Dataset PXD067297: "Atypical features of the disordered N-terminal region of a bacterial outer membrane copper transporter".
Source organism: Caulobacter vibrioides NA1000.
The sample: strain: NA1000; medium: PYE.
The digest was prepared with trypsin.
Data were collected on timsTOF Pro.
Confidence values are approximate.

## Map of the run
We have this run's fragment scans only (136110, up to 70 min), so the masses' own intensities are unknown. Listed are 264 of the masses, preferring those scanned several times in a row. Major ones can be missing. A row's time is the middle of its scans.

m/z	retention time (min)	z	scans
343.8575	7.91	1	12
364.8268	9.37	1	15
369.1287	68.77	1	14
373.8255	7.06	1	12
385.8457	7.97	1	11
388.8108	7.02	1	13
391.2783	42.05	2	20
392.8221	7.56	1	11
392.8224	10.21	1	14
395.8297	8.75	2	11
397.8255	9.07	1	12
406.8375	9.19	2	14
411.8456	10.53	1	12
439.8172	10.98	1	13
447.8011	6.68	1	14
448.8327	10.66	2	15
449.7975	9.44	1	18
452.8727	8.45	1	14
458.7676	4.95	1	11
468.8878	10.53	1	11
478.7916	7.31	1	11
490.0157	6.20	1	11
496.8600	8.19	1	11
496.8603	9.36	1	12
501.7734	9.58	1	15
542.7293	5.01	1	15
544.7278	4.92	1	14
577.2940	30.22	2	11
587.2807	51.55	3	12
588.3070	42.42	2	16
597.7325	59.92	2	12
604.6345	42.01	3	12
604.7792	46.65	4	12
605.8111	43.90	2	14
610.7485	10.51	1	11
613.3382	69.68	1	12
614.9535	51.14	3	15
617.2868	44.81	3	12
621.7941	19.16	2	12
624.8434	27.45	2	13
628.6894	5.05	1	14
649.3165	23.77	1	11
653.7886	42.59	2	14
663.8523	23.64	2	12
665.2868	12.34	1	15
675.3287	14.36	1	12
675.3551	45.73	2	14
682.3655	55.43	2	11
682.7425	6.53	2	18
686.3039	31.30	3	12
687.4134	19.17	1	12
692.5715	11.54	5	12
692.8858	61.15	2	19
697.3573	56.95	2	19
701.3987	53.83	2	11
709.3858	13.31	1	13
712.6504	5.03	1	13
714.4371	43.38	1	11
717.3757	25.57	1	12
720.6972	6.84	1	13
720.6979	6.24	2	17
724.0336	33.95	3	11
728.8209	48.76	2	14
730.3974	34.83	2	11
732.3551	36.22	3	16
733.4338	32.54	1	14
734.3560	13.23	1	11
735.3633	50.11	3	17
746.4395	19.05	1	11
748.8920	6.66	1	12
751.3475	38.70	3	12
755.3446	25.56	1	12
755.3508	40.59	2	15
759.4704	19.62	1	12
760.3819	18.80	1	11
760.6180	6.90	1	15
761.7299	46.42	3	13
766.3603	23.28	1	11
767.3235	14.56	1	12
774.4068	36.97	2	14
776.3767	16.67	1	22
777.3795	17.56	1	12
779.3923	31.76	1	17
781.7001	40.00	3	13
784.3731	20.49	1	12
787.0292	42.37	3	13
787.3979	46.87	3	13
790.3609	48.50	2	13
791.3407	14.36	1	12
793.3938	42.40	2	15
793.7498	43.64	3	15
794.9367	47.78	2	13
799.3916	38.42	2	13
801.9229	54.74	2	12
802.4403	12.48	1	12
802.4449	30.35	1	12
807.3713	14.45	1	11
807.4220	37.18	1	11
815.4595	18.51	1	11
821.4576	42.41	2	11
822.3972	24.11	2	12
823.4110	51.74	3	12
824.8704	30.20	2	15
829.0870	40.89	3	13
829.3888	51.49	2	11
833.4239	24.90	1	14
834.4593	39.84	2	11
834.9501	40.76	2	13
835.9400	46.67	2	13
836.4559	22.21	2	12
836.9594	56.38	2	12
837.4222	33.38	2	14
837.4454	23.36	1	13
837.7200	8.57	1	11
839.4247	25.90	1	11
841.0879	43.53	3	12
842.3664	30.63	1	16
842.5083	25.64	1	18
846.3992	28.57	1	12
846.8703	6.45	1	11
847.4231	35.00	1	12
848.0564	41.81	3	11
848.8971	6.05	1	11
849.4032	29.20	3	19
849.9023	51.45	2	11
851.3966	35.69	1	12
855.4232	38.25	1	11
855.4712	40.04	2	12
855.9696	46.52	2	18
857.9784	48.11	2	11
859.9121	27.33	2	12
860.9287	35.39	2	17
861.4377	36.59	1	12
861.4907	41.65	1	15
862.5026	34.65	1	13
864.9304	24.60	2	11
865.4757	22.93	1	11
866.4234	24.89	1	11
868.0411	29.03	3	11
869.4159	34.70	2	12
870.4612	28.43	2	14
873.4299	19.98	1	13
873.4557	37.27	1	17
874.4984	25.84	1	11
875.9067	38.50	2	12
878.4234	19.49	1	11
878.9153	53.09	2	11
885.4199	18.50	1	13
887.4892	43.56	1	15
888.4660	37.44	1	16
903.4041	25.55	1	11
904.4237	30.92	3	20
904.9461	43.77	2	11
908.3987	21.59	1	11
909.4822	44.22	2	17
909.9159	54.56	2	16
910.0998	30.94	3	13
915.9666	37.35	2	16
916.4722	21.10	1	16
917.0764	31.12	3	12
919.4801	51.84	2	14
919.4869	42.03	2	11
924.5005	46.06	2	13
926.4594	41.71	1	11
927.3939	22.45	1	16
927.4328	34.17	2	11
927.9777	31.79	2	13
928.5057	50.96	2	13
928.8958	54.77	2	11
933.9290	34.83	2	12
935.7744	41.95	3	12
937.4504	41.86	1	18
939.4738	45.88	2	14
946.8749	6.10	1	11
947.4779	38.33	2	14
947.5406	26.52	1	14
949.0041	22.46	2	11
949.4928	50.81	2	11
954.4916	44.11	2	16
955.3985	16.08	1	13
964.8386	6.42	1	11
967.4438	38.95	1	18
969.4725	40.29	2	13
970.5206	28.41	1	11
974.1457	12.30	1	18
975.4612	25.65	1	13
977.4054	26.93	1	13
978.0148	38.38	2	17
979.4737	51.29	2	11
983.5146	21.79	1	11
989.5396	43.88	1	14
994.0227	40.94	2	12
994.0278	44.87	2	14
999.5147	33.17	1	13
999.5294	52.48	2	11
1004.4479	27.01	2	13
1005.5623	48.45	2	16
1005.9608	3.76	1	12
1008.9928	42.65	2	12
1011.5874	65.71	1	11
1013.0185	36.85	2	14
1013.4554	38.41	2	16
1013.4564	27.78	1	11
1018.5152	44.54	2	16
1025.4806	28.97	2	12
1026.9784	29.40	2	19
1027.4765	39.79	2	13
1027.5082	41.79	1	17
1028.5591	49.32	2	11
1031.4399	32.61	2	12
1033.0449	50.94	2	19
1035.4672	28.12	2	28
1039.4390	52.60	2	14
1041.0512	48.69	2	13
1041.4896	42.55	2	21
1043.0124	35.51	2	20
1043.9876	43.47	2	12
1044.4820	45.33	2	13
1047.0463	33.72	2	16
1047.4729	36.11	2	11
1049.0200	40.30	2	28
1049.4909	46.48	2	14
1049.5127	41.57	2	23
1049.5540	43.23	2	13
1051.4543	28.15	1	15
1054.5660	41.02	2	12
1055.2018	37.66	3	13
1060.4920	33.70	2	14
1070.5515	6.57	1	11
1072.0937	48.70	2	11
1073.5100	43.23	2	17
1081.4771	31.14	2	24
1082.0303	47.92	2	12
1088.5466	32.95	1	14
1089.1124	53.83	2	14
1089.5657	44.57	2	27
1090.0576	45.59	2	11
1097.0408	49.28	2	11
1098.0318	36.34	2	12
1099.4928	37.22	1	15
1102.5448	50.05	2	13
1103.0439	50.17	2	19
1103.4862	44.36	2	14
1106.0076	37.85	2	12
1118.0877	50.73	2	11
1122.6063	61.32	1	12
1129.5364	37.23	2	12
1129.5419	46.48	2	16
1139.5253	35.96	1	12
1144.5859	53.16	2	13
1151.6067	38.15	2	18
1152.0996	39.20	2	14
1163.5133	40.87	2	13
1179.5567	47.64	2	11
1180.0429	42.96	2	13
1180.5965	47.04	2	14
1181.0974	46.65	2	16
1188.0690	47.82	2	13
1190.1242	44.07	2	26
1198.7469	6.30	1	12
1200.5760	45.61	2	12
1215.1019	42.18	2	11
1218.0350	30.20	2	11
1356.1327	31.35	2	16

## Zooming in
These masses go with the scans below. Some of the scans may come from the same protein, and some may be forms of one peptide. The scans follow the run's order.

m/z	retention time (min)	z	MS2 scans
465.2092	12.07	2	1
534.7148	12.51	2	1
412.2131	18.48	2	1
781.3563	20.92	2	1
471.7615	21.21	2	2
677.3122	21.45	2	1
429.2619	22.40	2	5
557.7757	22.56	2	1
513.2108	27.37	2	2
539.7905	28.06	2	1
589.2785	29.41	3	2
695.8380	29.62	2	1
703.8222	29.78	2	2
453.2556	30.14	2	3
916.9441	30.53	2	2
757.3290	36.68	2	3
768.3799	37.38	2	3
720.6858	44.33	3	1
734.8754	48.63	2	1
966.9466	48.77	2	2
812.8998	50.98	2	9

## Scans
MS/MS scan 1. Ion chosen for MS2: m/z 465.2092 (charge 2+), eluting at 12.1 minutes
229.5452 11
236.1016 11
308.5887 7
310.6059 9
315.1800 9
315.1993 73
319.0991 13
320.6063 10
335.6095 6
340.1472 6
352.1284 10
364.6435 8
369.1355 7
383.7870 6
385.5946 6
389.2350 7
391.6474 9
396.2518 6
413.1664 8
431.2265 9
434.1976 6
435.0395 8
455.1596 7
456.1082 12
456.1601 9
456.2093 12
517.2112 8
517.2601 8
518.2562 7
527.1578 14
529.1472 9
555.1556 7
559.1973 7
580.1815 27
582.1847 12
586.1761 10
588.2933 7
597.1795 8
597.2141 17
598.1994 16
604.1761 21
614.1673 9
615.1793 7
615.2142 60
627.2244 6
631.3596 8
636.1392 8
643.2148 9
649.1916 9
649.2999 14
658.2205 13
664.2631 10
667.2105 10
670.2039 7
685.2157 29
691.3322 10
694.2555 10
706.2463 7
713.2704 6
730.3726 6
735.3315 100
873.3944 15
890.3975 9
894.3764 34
Assignment: GHSMSDPAK
Confidence in the match: probable
Peaks accounted for: y3 (315.20) | y5 (517.26) | y7 (735.33) | b4 (413.17) | b6 (615.21) | b6-H2O (597.21) | b7-H2O (694.26) | prec-H2O^2 (456.21)

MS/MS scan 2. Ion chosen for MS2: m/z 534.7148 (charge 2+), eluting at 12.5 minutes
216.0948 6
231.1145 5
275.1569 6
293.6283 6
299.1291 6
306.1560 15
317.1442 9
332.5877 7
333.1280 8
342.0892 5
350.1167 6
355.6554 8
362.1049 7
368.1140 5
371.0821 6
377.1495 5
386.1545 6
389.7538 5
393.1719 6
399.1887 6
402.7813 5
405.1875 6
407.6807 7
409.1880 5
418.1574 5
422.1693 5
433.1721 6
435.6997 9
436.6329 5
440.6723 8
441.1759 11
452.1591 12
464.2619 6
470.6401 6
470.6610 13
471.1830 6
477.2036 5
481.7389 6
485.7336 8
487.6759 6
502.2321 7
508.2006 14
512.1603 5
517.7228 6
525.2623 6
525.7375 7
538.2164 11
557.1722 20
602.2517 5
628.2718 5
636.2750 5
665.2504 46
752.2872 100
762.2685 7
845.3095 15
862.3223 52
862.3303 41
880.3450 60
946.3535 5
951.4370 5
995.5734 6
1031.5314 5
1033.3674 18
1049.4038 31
Assignment: STQSEDDMR
Confidence in the match: probable
Peaks accounted for: y2 (306.16) | y5 (665.25) | y5^2 (333.13) | y6 (752.29) | y7 (880.35) | y7^2 (440.67) | b3 (317.14) | y7-H2O (862.33) | b3-H2O (299.13)

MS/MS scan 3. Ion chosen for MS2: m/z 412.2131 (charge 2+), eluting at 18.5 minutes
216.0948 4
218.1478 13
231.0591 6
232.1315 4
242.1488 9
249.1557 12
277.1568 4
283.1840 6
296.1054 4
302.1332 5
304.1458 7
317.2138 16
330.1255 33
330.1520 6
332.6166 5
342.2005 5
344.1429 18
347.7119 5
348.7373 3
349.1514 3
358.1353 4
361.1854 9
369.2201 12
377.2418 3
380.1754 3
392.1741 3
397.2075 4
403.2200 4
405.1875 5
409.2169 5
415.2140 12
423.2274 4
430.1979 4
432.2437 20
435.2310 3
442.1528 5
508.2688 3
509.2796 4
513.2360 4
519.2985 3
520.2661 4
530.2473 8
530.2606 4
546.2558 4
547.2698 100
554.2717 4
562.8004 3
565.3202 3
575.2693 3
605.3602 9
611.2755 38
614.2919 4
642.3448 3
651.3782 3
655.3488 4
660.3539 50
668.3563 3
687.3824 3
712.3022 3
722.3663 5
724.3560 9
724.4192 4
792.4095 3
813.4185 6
Assignment: YIDDVAK
Confidence in the match: confident
Peaks accounted for: y2 (218.15) | y3 (317.21) | y4 (432.24) | y5 (547.27) | y6 (660.35) | b2 (277.16) | b3 (392.17) | y4-NH3 (415.21) | y5-NH3 (530.25) | y6-H2O (642.34) | a2 (249.16) | int(DD) (231.06) | int(DDV) (330.13) | int(IDD) (344.14)

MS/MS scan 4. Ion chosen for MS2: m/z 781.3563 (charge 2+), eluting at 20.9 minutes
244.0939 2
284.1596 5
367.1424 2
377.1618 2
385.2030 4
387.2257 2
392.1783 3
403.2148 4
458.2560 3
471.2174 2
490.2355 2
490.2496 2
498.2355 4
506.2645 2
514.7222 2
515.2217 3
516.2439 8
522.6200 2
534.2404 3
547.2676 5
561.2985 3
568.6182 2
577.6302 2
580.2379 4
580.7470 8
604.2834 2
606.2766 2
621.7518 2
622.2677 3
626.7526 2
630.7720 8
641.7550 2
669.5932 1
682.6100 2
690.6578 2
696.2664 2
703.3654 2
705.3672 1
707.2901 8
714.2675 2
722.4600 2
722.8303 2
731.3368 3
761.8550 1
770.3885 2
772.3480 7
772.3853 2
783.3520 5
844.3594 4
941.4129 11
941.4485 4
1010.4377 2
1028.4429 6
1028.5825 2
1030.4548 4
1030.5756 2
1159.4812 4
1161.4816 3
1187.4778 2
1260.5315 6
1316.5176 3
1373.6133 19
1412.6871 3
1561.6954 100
Assignment: TSLTMSPHC[Carbamidomethyl]GDEVK
Confidence in the match: confident
Peaks accounted for: y4 (490.25) | y5 (547.27) | y7 (844.36) | y8 (941.41) | y9 (1028.44) | y9^2 (514.72) | y10 (1159.48) | y10^2 (580.24) | y11 (1260.53) | y11^2 (630.77) | y12 (1373.61) | b4 (403.21) | b11 (1187.48) | b12 (1316.52) | y9-H2O (1010.44) | b3-H2O (284.16) | b4-H2O (385.20) | b5-H2O (516.24) | prec-H2O^2 (772.35) | prec (1561.70)

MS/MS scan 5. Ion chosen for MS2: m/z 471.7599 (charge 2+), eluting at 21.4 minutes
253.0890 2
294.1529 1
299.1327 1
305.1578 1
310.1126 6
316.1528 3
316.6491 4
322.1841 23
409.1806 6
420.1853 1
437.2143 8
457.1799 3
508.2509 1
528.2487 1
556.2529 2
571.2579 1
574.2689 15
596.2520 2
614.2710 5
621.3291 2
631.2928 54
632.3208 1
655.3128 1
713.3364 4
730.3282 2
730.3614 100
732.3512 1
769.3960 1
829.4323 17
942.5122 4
Assignment: IVVGHDFR
Confidence in the match: confident
Peaks accounted for: y2 (322.18) | y3 (437.21) | y4 (574.27) | y5 (631.29) | y5^2 (316.15) | y6 (730.36) | y7 (829.43) | b6 (621.33) | y2-NH3 (305.16) | y3-NH3 (420.19) | y4-H2O (556.25) | y5-NH3 (614.27) | y6-NH3 (713.34) | prec (942.51) | int(VGH) (294.15) | int(GHD) (310.11) | int(VGHD) (409.18) | int(GHDF) (457.18)

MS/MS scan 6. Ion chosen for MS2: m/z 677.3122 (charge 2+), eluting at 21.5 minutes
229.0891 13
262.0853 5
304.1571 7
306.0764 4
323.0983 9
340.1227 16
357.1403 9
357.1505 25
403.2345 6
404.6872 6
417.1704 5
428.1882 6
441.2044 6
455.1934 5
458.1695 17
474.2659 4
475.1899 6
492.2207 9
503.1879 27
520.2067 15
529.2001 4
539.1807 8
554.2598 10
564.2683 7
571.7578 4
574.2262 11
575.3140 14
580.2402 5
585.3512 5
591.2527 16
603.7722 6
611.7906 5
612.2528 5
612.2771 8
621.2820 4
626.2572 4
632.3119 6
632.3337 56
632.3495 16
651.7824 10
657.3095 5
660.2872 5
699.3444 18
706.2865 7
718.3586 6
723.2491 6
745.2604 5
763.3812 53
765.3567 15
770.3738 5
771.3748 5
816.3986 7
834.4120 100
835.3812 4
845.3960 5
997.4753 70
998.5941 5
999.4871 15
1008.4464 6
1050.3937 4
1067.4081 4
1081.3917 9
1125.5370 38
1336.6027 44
Assignment: NNQYAMGTAVER
Confidence in the match: confident
Peaks accounted for: y2 (304.16) | y3 (403.23) | y4 (474.27) | y5 (575.31) | y6 (632.33) | y7 (763.38) | y8 (834.41) | y9 (997.48) | y10 (1125.54) | b2 (229.09) | b3 (357.15) | b4 (520.21) | b5 (591.25) | y8-H2O (816.40) | y10-H2O^2 (554.26) | y11-NH3^2 (611.79) | b3-NH3 (340.12) | b4-NH3 (503.19) | b5-NH3 (574.23) | a4 (492.22)

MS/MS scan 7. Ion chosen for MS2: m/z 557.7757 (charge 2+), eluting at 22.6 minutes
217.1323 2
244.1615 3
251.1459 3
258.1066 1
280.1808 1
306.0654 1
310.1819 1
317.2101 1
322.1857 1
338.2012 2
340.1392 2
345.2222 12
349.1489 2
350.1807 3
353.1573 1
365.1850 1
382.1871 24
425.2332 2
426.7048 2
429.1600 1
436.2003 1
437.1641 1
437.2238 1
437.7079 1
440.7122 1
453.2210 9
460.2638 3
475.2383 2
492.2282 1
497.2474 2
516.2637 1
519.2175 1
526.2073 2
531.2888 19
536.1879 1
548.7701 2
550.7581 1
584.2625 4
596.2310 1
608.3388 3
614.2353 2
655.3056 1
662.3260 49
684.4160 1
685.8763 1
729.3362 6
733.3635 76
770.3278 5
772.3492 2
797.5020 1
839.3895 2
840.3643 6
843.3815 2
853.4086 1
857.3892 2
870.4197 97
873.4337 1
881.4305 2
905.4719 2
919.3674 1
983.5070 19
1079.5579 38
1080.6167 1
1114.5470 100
Assignment: MLHAMADAVR
Confidence in the match: confident
Peaks accounted for: y3 (345.22) | y5 (531.29) | y6 (662.33) | y7 (733.36) | y8 (870.42) | y9 (983.51) | b3 (382.19) | b4 (453.22) | b5 (584.26) | b6 (655.31) | b7 (770.33) | y8-NH3 (853.41) | y8-H2O^2 (426.70) | a2 (217.13) | a4 (425.23) | prec-H2O^2 (548.77) | prec (1114.55) | int(ADA) (258.11) | int(LHA) (322.19) | int(HAM) (340.14)

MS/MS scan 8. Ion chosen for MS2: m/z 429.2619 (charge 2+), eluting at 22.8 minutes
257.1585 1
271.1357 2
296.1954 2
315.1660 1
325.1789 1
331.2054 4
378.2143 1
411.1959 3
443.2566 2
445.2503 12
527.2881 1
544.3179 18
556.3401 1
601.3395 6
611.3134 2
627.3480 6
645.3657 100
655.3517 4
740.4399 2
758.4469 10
Assignment: VITVNGVR
Confidence in the match: confident
Peaks accounted for: y3 (331.21) | y4 (445.25) | y5 (544.32) | y6 (645.37) | y7 (758.45) | y2-NH3 (257.16) | y5-NH3 (527.29) | y7-H2O (740.44) | b3-H2O (296.20) | int(TVN) (315.17)

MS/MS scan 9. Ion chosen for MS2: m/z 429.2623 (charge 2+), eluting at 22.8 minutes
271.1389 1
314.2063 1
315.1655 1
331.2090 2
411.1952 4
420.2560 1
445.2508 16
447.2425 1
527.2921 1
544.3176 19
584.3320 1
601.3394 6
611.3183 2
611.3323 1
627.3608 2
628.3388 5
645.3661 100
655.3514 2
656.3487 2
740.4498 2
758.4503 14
The same precursor as scan 8 and at about the same time. Recurring here: scan 8's y3, y4, y5, y6 and y7.
Assignment: VITVNGVR
Confidence in the match: confident
Peaks accounted for: y3 (331.21) | y4 (445.25) | y5 (544.32) | y6 (645.37) | y7 (758.45) | b3 (314.21) | y5-NH3 (527.29) | y6-H2O (627.36) | y6-NH3 (628.34) | prec-H2O^2 (420.26) | int(VNG) (271.14) | int(TVN) (315.17)

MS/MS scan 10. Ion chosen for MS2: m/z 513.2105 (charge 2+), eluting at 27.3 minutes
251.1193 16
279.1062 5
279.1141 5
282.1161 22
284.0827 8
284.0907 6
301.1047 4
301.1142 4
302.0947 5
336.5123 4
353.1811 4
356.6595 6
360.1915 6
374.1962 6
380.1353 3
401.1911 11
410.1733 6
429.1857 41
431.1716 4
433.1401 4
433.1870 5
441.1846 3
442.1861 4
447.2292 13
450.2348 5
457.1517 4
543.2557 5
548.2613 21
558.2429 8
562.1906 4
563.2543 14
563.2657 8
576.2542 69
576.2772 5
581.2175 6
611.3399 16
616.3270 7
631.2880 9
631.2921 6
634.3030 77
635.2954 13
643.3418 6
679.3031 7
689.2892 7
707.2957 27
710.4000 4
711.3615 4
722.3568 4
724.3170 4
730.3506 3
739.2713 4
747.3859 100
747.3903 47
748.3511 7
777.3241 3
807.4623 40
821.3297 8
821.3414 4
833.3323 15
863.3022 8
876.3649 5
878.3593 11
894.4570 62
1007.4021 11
Assignment: SGHFFMNGE
Confidence in the match: confident
Peaks accounted for: y7^2 (441.18) | b3 (282.12) | b4 (429.19) | b5 (576.25) | b6 (707.30) | b7 (821.34) | b8 (878.36) | y3-H2O (301.11) | y3-NH3 (302.09) | y4-NH3 (433.14) | b5-H2O (558.24) | b6-H2O (689.29) | b8-NH3^2 (431.17) | a4 (401.19) | a5 (548.26) | a6 (679.30)

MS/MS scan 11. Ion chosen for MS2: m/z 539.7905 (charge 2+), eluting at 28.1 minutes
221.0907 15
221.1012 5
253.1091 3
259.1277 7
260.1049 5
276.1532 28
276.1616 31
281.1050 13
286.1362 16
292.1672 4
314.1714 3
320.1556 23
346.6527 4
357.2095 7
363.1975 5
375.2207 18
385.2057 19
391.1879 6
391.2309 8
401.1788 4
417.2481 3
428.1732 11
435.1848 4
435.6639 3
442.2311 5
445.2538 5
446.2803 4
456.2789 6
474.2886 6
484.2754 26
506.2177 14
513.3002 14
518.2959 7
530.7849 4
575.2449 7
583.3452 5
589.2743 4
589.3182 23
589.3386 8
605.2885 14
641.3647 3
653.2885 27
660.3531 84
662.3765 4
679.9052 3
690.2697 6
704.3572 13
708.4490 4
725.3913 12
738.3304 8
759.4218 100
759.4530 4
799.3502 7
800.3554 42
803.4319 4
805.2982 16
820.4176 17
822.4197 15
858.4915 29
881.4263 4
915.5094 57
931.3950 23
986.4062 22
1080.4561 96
Assignment: YGVVADVVKE
Confidence in the match: confident
Peaks accounted for: y2 (276.15) | y3 (375.22) | y4 (474.29) | y5 (589.32) | y6 (660.35) | y7 (759.42) | y8 (858.49) | y9 (915.51) | b2 (221.09) | b3 (320.16) | b6 (605.29) | b7 (704.36) | b8 (803.43) | y2-NH3 (259.13) | y3-H2O (357.21) | y4-H2O (456.28) | a3 (292.17) | prec-H2O^2 (530.78) | int(VAD) (286.14) | int(DVV) (314.17) | int(VVAD) (385.21)

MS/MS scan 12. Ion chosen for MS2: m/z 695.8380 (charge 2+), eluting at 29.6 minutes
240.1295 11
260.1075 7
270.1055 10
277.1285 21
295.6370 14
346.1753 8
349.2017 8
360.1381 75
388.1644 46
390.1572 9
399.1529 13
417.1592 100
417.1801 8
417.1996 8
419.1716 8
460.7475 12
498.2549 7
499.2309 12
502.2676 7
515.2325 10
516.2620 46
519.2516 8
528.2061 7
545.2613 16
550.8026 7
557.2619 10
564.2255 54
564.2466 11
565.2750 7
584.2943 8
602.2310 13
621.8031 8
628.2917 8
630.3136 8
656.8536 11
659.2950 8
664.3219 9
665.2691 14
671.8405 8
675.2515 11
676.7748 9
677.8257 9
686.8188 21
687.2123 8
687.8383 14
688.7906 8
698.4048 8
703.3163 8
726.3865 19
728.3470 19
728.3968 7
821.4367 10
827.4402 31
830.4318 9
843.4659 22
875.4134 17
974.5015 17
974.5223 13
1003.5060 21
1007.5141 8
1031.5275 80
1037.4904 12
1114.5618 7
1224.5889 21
Assignment: MGAQKPLTFGPDE
Confidence in the match: confident
Peaks accounted for: y3 (360.14) | y4 (417.16) | y5 (564.23) | y6 (665.27) | y8 (875.41) | y9 (1003.51) | y9^2 (502.27) | y12^2 (630.31) | b3 (260.11) | b4 (388.16) | b5 (516.26) | b7 (726.39) | b8 (827.44) | b9 (974.52) | b10 (1031.53) | y4-H2O (399.15) | y10-NH3 (1114.56) | y12-NH3^2 (621.80) | b5-H2O (498.25) | b5-NH3 (499.23) | prec-H2O^2 (686.82) | int(GPD) (270.11)

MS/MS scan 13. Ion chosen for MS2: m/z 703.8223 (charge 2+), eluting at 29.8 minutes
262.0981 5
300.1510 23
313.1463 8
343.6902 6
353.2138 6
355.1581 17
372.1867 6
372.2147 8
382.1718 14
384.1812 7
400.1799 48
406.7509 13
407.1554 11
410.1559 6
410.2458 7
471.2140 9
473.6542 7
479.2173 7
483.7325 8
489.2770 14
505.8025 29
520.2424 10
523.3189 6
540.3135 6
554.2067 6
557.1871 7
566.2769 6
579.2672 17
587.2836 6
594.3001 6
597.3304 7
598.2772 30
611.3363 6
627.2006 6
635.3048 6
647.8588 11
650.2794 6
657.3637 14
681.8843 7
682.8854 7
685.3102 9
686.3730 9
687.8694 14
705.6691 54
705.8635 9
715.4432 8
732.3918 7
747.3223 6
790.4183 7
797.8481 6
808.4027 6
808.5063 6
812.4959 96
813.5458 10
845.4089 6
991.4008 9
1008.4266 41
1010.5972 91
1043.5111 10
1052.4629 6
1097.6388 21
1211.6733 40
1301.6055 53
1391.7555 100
Assignment: ADLVPNTAAYENE
Confidence in the match: possible
Peaks accounted for: y2 (262.10) | y4 (554.21) | y9 (1008.43) | b3 (300.15) | y9-NH3 (991.40)

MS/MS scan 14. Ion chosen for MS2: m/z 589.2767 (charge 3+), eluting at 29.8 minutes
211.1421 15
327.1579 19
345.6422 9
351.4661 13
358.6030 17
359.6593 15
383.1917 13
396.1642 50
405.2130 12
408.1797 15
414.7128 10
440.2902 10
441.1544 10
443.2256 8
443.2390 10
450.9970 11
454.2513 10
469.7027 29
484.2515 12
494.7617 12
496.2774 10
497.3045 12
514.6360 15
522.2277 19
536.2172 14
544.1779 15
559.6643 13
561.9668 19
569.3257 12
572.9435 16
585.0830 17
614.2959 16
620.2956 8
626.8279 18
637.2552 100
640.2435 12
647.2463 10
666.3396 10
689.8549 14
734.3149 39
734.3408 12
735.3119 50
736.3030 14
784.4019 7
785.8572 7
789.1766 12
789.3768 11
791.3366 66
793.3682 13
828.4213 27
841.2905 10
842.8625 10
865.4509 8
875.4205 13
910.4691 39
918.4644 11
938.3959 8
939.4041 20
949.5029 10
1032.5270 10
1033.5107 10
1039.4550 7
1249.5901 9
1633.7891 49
Assignment: MGAQ[Deamidated]KPLTFGPDEMSR
Confidence in the match: probable
Peaks accounted for: y4 (522.23) | y5 (637.26) | y6 (734.31) | y7 (791.34) | y7^2 (396.16) | y8 (938.40) | y8^2 (469.70) | y9 (1039.46) | y11 (1249.59) | y14^2 (789.38) | b6 (614.30) | b8 (828.42) | b8^2 (414.71) | b10 (1032.53)

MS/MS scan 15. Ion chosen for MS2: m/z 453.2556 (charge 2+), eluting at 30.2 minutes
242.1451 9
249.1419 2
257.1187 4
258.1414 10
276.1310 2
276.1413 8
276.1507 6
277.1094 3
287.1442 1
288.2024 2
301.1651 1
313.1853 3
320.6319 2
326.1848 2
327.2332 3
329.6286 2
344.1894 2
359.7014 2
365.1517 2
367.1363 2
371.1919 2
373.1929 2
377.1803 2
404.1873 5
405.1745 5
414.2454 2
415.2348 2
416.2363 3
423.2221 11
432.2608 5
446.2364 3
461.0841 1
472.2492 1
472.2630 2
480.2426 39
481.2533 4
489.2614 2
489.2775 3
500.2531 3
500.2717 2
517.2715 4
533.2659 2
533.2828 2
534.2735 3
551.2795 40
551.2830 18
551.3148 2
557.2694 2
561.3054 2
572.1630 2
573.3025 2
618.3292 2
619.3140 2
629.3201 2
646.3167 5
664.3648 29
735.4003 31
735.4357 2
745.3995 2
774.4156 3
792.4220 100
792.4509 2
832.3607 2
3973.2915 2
Assignment: LGALAGFEK
Confidence in the match: confident
Peaks accounted for: y2 (276.15) | y3 (423.22) | y4 (480.24) | y5 (551.28) | y5^2 (276.14) | y6 (664.36) | y7 (735.40) | y8 (792.42) | b3 (242.15) | y2-H2O (258.14) | y5-H2O (533.27) | y8-H2O (774.42) | int(AGF) (276.13) | int(GALA) (313.19) | int(AGFE) (405.17)

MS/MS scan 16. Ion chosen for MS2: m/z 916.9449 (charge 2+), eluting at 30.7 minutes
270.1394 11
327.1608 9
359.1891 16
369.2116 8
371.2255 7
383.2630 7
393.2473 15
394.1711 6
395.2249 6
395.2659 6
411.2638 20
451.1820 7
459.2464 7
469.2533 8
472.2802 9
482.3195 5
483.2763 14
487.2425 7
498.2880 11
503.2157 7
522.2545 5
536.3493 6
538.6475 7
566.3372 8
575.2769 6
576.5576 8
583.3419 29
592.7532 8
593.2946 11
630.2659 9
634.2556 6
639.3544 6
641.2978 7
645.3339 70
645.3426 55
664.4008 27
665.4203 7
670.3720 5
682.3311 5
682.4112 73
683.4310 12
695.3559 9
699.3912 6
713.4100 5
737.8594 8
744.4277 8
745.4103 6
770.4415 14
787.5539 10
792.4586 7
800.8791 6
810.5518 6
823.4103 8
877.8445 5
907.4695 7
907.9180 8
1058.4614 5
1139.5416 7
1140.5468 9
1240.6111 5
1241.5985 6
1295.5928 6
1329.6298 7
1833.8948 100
Assignment: STGLYATDPILAQ[Deamidated]HGC[Carbamidomethyl]K
Confidence in the match: possible
Peaks accounted for: y5 (630.27) | y10 (1139.54) | y11 (1240.61) | y13^2 (737.86) | b4 (359.19) | b5 (522.25) | b6 (593.29) | b6-H2O (575.28) | y10 M+1 (1140.55)

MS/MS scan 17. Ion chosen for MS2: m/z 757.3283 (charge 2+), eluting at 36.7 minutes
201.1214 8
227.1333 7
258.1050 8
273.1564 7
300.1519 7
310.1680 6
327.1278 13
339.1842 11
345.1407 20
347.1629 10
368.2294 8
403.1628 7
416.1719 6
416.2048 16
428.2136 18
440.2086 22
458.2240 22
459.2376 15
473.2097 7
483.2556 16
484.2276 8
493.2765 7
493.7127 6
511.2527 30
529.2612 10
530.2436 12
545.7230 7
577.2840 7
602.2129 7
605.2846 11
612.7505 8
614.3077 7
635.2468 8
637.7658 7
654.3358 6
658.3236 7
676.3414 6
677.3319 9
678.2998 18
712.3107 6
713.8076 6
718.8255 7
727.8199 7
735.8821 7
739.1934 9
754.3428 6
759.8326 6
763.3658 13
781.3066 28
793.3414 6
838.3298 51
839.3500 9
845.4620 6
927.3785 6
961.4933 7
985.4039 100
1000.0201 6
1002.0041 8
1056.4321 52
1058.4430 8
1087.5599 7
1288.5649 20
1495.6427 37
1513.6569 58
Assignment: TGADLAFGFDGDGDR
Confidence in the match: confident
Peaks accounted for: y3 (347.16) | y7 (781.31) | y8 (838.33) | y9 (985.40) | y10 (1056.43) | y13^2 (678.30) | b4 (345.14) | b5 (458.22) | b6 (529.26) | b7 (676.34) | b4-H2O (327.13) | b5-H2O (440.21) | b6-H2O (511.25) | b7-H2O (658.32) | prec (1513.66)

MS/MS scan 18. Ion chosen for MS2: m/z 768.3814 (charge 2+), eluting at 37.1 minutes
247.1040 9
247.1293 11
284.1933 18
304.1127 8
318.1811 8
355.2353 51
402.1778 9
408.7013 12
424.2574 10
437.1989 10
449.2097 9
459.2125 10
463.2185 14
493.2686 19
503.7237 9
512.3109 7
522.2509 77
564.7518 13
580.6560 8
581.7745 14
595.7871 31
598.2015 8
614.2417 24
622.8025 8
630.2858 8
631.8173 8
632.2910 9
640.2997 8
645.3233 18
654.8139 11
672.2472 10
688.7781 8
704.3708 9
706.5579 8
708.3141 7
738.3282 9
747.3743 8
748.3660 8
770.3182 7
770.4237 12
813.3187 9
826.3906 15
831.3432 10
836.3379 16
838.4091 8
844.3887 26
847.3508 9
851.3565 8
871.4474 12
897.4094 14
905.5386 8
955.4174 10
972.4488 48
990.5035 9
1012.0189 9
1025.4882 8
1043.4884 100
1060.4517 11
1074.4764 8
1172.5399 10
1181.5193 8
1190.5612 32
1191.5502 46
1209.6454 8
Assignment: VIAAC[Carbamidomethyl]GNGTAGAFVVE
Confidence in the match: probable
Peaks accounted for: y2 (247.13) | y4 (493.27) | y12 (1181.52) | b3 (284.19) | b4 (355.24) | b9 (844.39) | b11 (972.45) | b12 (1043.49) | b13 (1190.56) | b9-H2O (826.39) | b10-H2O (897.41) | b11-NH3 (955.42) | b12-H2O (1025.49) | b13-H2O (1172.54) | int(AFV) (318.18)

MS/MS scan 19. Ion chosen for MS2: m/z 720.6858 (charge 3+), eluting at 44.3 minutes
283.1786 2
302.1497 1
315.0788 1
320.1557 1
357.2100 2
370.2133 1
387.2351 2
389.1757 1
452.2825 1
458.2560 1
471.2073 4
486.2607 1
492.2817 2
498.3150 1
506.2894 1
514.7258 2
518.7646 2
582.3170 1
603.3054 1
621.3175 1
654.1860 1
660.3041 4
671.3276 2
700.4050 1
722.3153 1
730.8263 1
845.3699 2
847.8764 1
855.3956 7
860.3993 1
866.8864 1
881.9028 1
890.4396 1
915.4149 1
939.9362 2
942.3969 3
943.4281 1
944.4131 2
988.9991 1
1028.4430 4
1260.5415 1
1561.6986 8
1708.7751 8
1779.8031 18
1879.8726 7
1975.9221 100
Compared with scan 4, the neutral mass is about 598.34 Da heavier. Recurring here: that scan's y9, y9^2 and y11.
Assignment: ALPVAFTSLTMSPHC[Carbamidomethyl]GDEVK
Confidence in the match: probable
Peaks accounted for: y8^2 (471.21) | y9 (1028.44) | y9^2 (514.73) | y11 (1260.54) | y13^2 (730.83) | y14 (1561.70) | y15 (1708.78) | y16 (1779.80) | y17^2 (939.94) | y18 (1975.92) | b5 (452.28) | b7 (700.41) | y3-H2O (357.21) | y13-NH3^2 (722.32) | y16-NH3^2 (881.90)

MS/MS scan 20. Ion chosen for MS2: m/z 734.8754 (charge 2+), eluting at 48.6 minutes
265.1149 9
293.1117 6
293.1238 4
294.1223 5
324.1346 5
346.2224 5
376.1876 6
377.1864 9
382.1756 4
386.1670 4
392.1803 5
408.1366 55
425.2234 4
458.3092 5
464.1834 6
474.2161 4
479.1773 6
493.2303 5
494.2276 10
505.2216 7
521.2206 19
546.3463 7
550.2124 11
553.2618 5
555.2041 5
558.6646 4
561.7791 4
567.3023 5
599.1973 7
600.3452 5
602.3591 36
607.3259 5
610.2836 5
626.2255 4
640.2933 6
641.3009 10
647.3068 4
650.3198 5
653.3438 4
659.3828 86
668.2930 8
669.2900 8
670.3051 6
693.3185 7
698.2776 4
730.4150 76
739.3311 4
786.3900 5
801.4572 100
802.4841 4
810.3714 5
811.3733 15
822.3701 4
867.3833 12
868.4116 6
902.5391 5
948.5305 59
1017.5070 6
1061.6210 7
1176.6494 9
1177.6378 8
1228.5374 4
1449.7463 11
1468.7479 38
Assignment: YEDLFAAGGSILGR
Confidence in the match: confident
Peaks accounted for: y4 (458.31) | y6 (602.36) | y7 (659.38) | y8 (730.42) | y9 (801.46) | y10 (948.53) | y11 (1061.62) | y12 (1176.65) | y13^2 (653.34) | b2 (293.11) | b3 (408.14) | b4 (521.22) | b5 (668.29) | b6 (739.33) | b7 (810.37) | b8 (867.38) | a2 (265.11) | a4 (493.23) | a5 (640.29) | prec (1468.75) | int(DLF) (376.19)

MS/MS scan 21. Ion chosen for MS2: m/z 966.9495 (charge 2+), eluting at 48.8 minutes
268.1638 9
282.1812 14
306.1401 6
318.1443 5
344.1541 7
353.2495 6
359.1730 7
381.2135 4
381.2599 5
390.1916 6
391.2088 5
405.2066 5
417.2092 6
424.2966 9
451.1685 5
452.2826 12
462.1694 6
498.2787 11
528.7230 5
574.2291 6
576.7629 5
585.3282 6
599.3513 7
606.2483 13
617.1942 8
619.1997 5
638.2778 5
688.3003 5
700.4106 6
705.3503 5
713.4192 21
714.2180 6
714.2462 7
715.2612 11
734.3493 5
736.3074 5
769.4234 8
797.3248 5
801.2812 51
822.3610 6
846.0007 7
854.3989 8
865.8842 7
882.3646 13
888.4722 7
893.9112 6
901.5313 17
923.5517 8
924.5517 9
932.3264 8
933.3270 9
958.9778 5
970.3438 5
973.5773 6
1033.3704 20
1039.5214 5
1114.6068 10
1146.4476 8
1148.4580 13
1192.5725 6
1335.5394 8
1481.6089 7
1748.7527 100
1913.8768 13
Against scan 19, the neutral mass is about 227.15 Da lighter. Recurring here: scan 19's b5 and b7. Moved by the same mass: scan 19's y9 to 801.28 (y7 here), y11 to 1033.37 (y9 here), y15 to 1481.61 (y13 here), y18 to 1748.75 (y16 here).
Assignment: ALPVAFTSLTMSPHC[Carbamidomethyl]GDE
Confidence in the match: confident
Peaks accounted for: y5 (617.19) | y6 (714.25) | y7 (801.28) | y8 (932.33) | y9 (1033.37) | y10 (1146.45) | y13 (1481.61) | y16 (1748.75) | b3 (282.18) | b5 (452.28) | b6 (599.35) | b7 (700.41) | y16-H2O^2 (865.88) | b8-H2O (769.42) | b11-H2O (1114.61) | int(PVA) (268.16)

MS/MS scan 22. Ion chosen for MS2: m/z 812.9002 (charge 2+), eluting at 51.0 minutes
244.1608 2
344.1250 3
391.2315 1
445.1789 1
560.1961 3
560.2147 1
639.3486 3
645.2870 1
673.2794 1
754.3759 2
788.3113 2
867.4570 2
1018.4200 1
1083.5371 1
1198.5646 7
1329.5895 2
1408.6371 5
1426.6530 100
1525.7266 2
Assignment: VVPMDTDLDFTFPK
Confidence in the match: confident
Peaks accounted for: y2 (244.16) | y3 (391.23) | y5 (639.35) | y6 (754.38) | y7 (867.46) | y9 (1083.54) | y10 (1198.56) | y11 (1329.59) | y12 (1426.65) | y13 (1525.73) | y12-H2O (1408.64) | int(PMD) (344.13)

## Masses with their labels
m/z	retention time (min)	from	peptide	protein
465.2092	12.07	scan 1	GHSMSDPAK	pdhA
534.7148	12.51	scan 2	STQSEDDMR	Phosphomannomutase/phosphoglucomutase (A0A0H3CAF5)
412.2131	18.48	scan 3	YIDDVAK	Phosphomannomutase/phosphoglucomutase (A0A0H3CAF5)
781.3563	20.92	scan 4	TSLTMSPHC[Carbamidomethyl]GDEVK	Phosphomannomutase/phosphoglucomutase (A0A0H3CAF5)
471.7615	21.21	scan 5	IVVGHDFR	Phosphomannomutase/phosphoglucomutase (A0A0H3CAF5)
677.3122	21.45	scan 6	NNQYAMGTAVER	pdhA
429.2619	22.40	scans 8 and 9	VITVNGVR	Phosphomannomutase/phosphoglucomutase (A0A0H3CAF5)
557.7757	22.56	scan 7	MLHAMADAVR	Phosphomannomutase/phosphoglucomutase (A0A0H3CAF5)
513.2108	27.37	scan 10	SGHFFMNGE	Phosphomannomutase/phosphoglucomutase (A0A0H3CAF5)
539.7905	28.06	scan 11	YGVVADVVKE	Phosphomannomutase/phosphoglucomutase (A0A0H3CAF5)
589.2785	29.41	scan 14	MGAQ[Deamidated]KPLTFGPDEMSR	Phosphomannomutase/phosphoglucomutase (A0A0H3CAF5)
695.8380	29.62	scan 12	MGAQKPLTFGPDE	Phosphomannomutase/phosphoglucomutase (A0A0H3CAF5)
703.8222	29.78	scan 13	ADLVPNTAAYENE (uncertain)	Phosphomannomutase/phosphoglucomutase (A0A0H3CAF5), if the peptide is right
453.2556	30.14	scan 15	LGALAGFEK	Phosphomannomutase/phosphoglucomutase (A0A0H3CAF5)
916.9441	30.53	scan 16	STGLYATDPILAQ[Deamidated]HGC[Carbamidomethyl]K (only a guess)	Phosphomannomutase/phosphoglucomutase (A0A0H3CAF5), if the peptide is right
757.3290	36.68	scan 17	TGADLAFGFDGDGDR	Phosphomannomutase/phosphoglucomutase (A0A0H3CAF5)
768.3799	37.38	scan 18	VIAAC[Carbamidomethyl]GNGTAGAFVVE	Phosphomannomutase/phosphoglucomutase (A0A0H3CAF5)
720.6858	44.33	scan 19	ALPVAFTSLTMSPHC[Carbamidomethyl]GDEVK	Phosphomannomutase/phosphoglucomutase (A0A0H3CAF5)
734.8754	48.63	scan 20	YEDLFAAGGSILGR	Phosphomannomutase/phosphoglucomutase (A0A0H3CAF5)
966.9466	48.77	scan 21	ALPVAFTSLTMSPHC[Carbamidomethyl]GDE	Phosphomannomutase/phosphoglucomutase (A0A0H3CAF5)
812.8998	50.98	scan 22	VVPMDTDLDFTFPK	Phosphomannomutase/phosphoglucomutase (A0A0H3CAF5)

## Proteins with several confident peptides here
- Scans 1 and 6: 2 peptides of Pyruvate dehydrogenase E1 component subunit alpha (pdhA, A0A0H3C8U6). These scans cover residues 193-204 and 262-270 of its 343 residues.
- Scans 2, 3, 4, 5, 7, 8, 9, 10, 11, 12, 14, 15, 17, 18, 19, 20, 21 and 22: 17 peptides of Phosphomannomutase/phosphoglucomutase (CCNA_02347, A0A0H3CAF5). These scans cover residues 64-71, 132-147, 175-181, 191-206, 216-229, 239-248, 250-264, 337-354, 387-430, 435-442 and 468-476 of its 498 residues. Scans 13 and 16 may belong here too.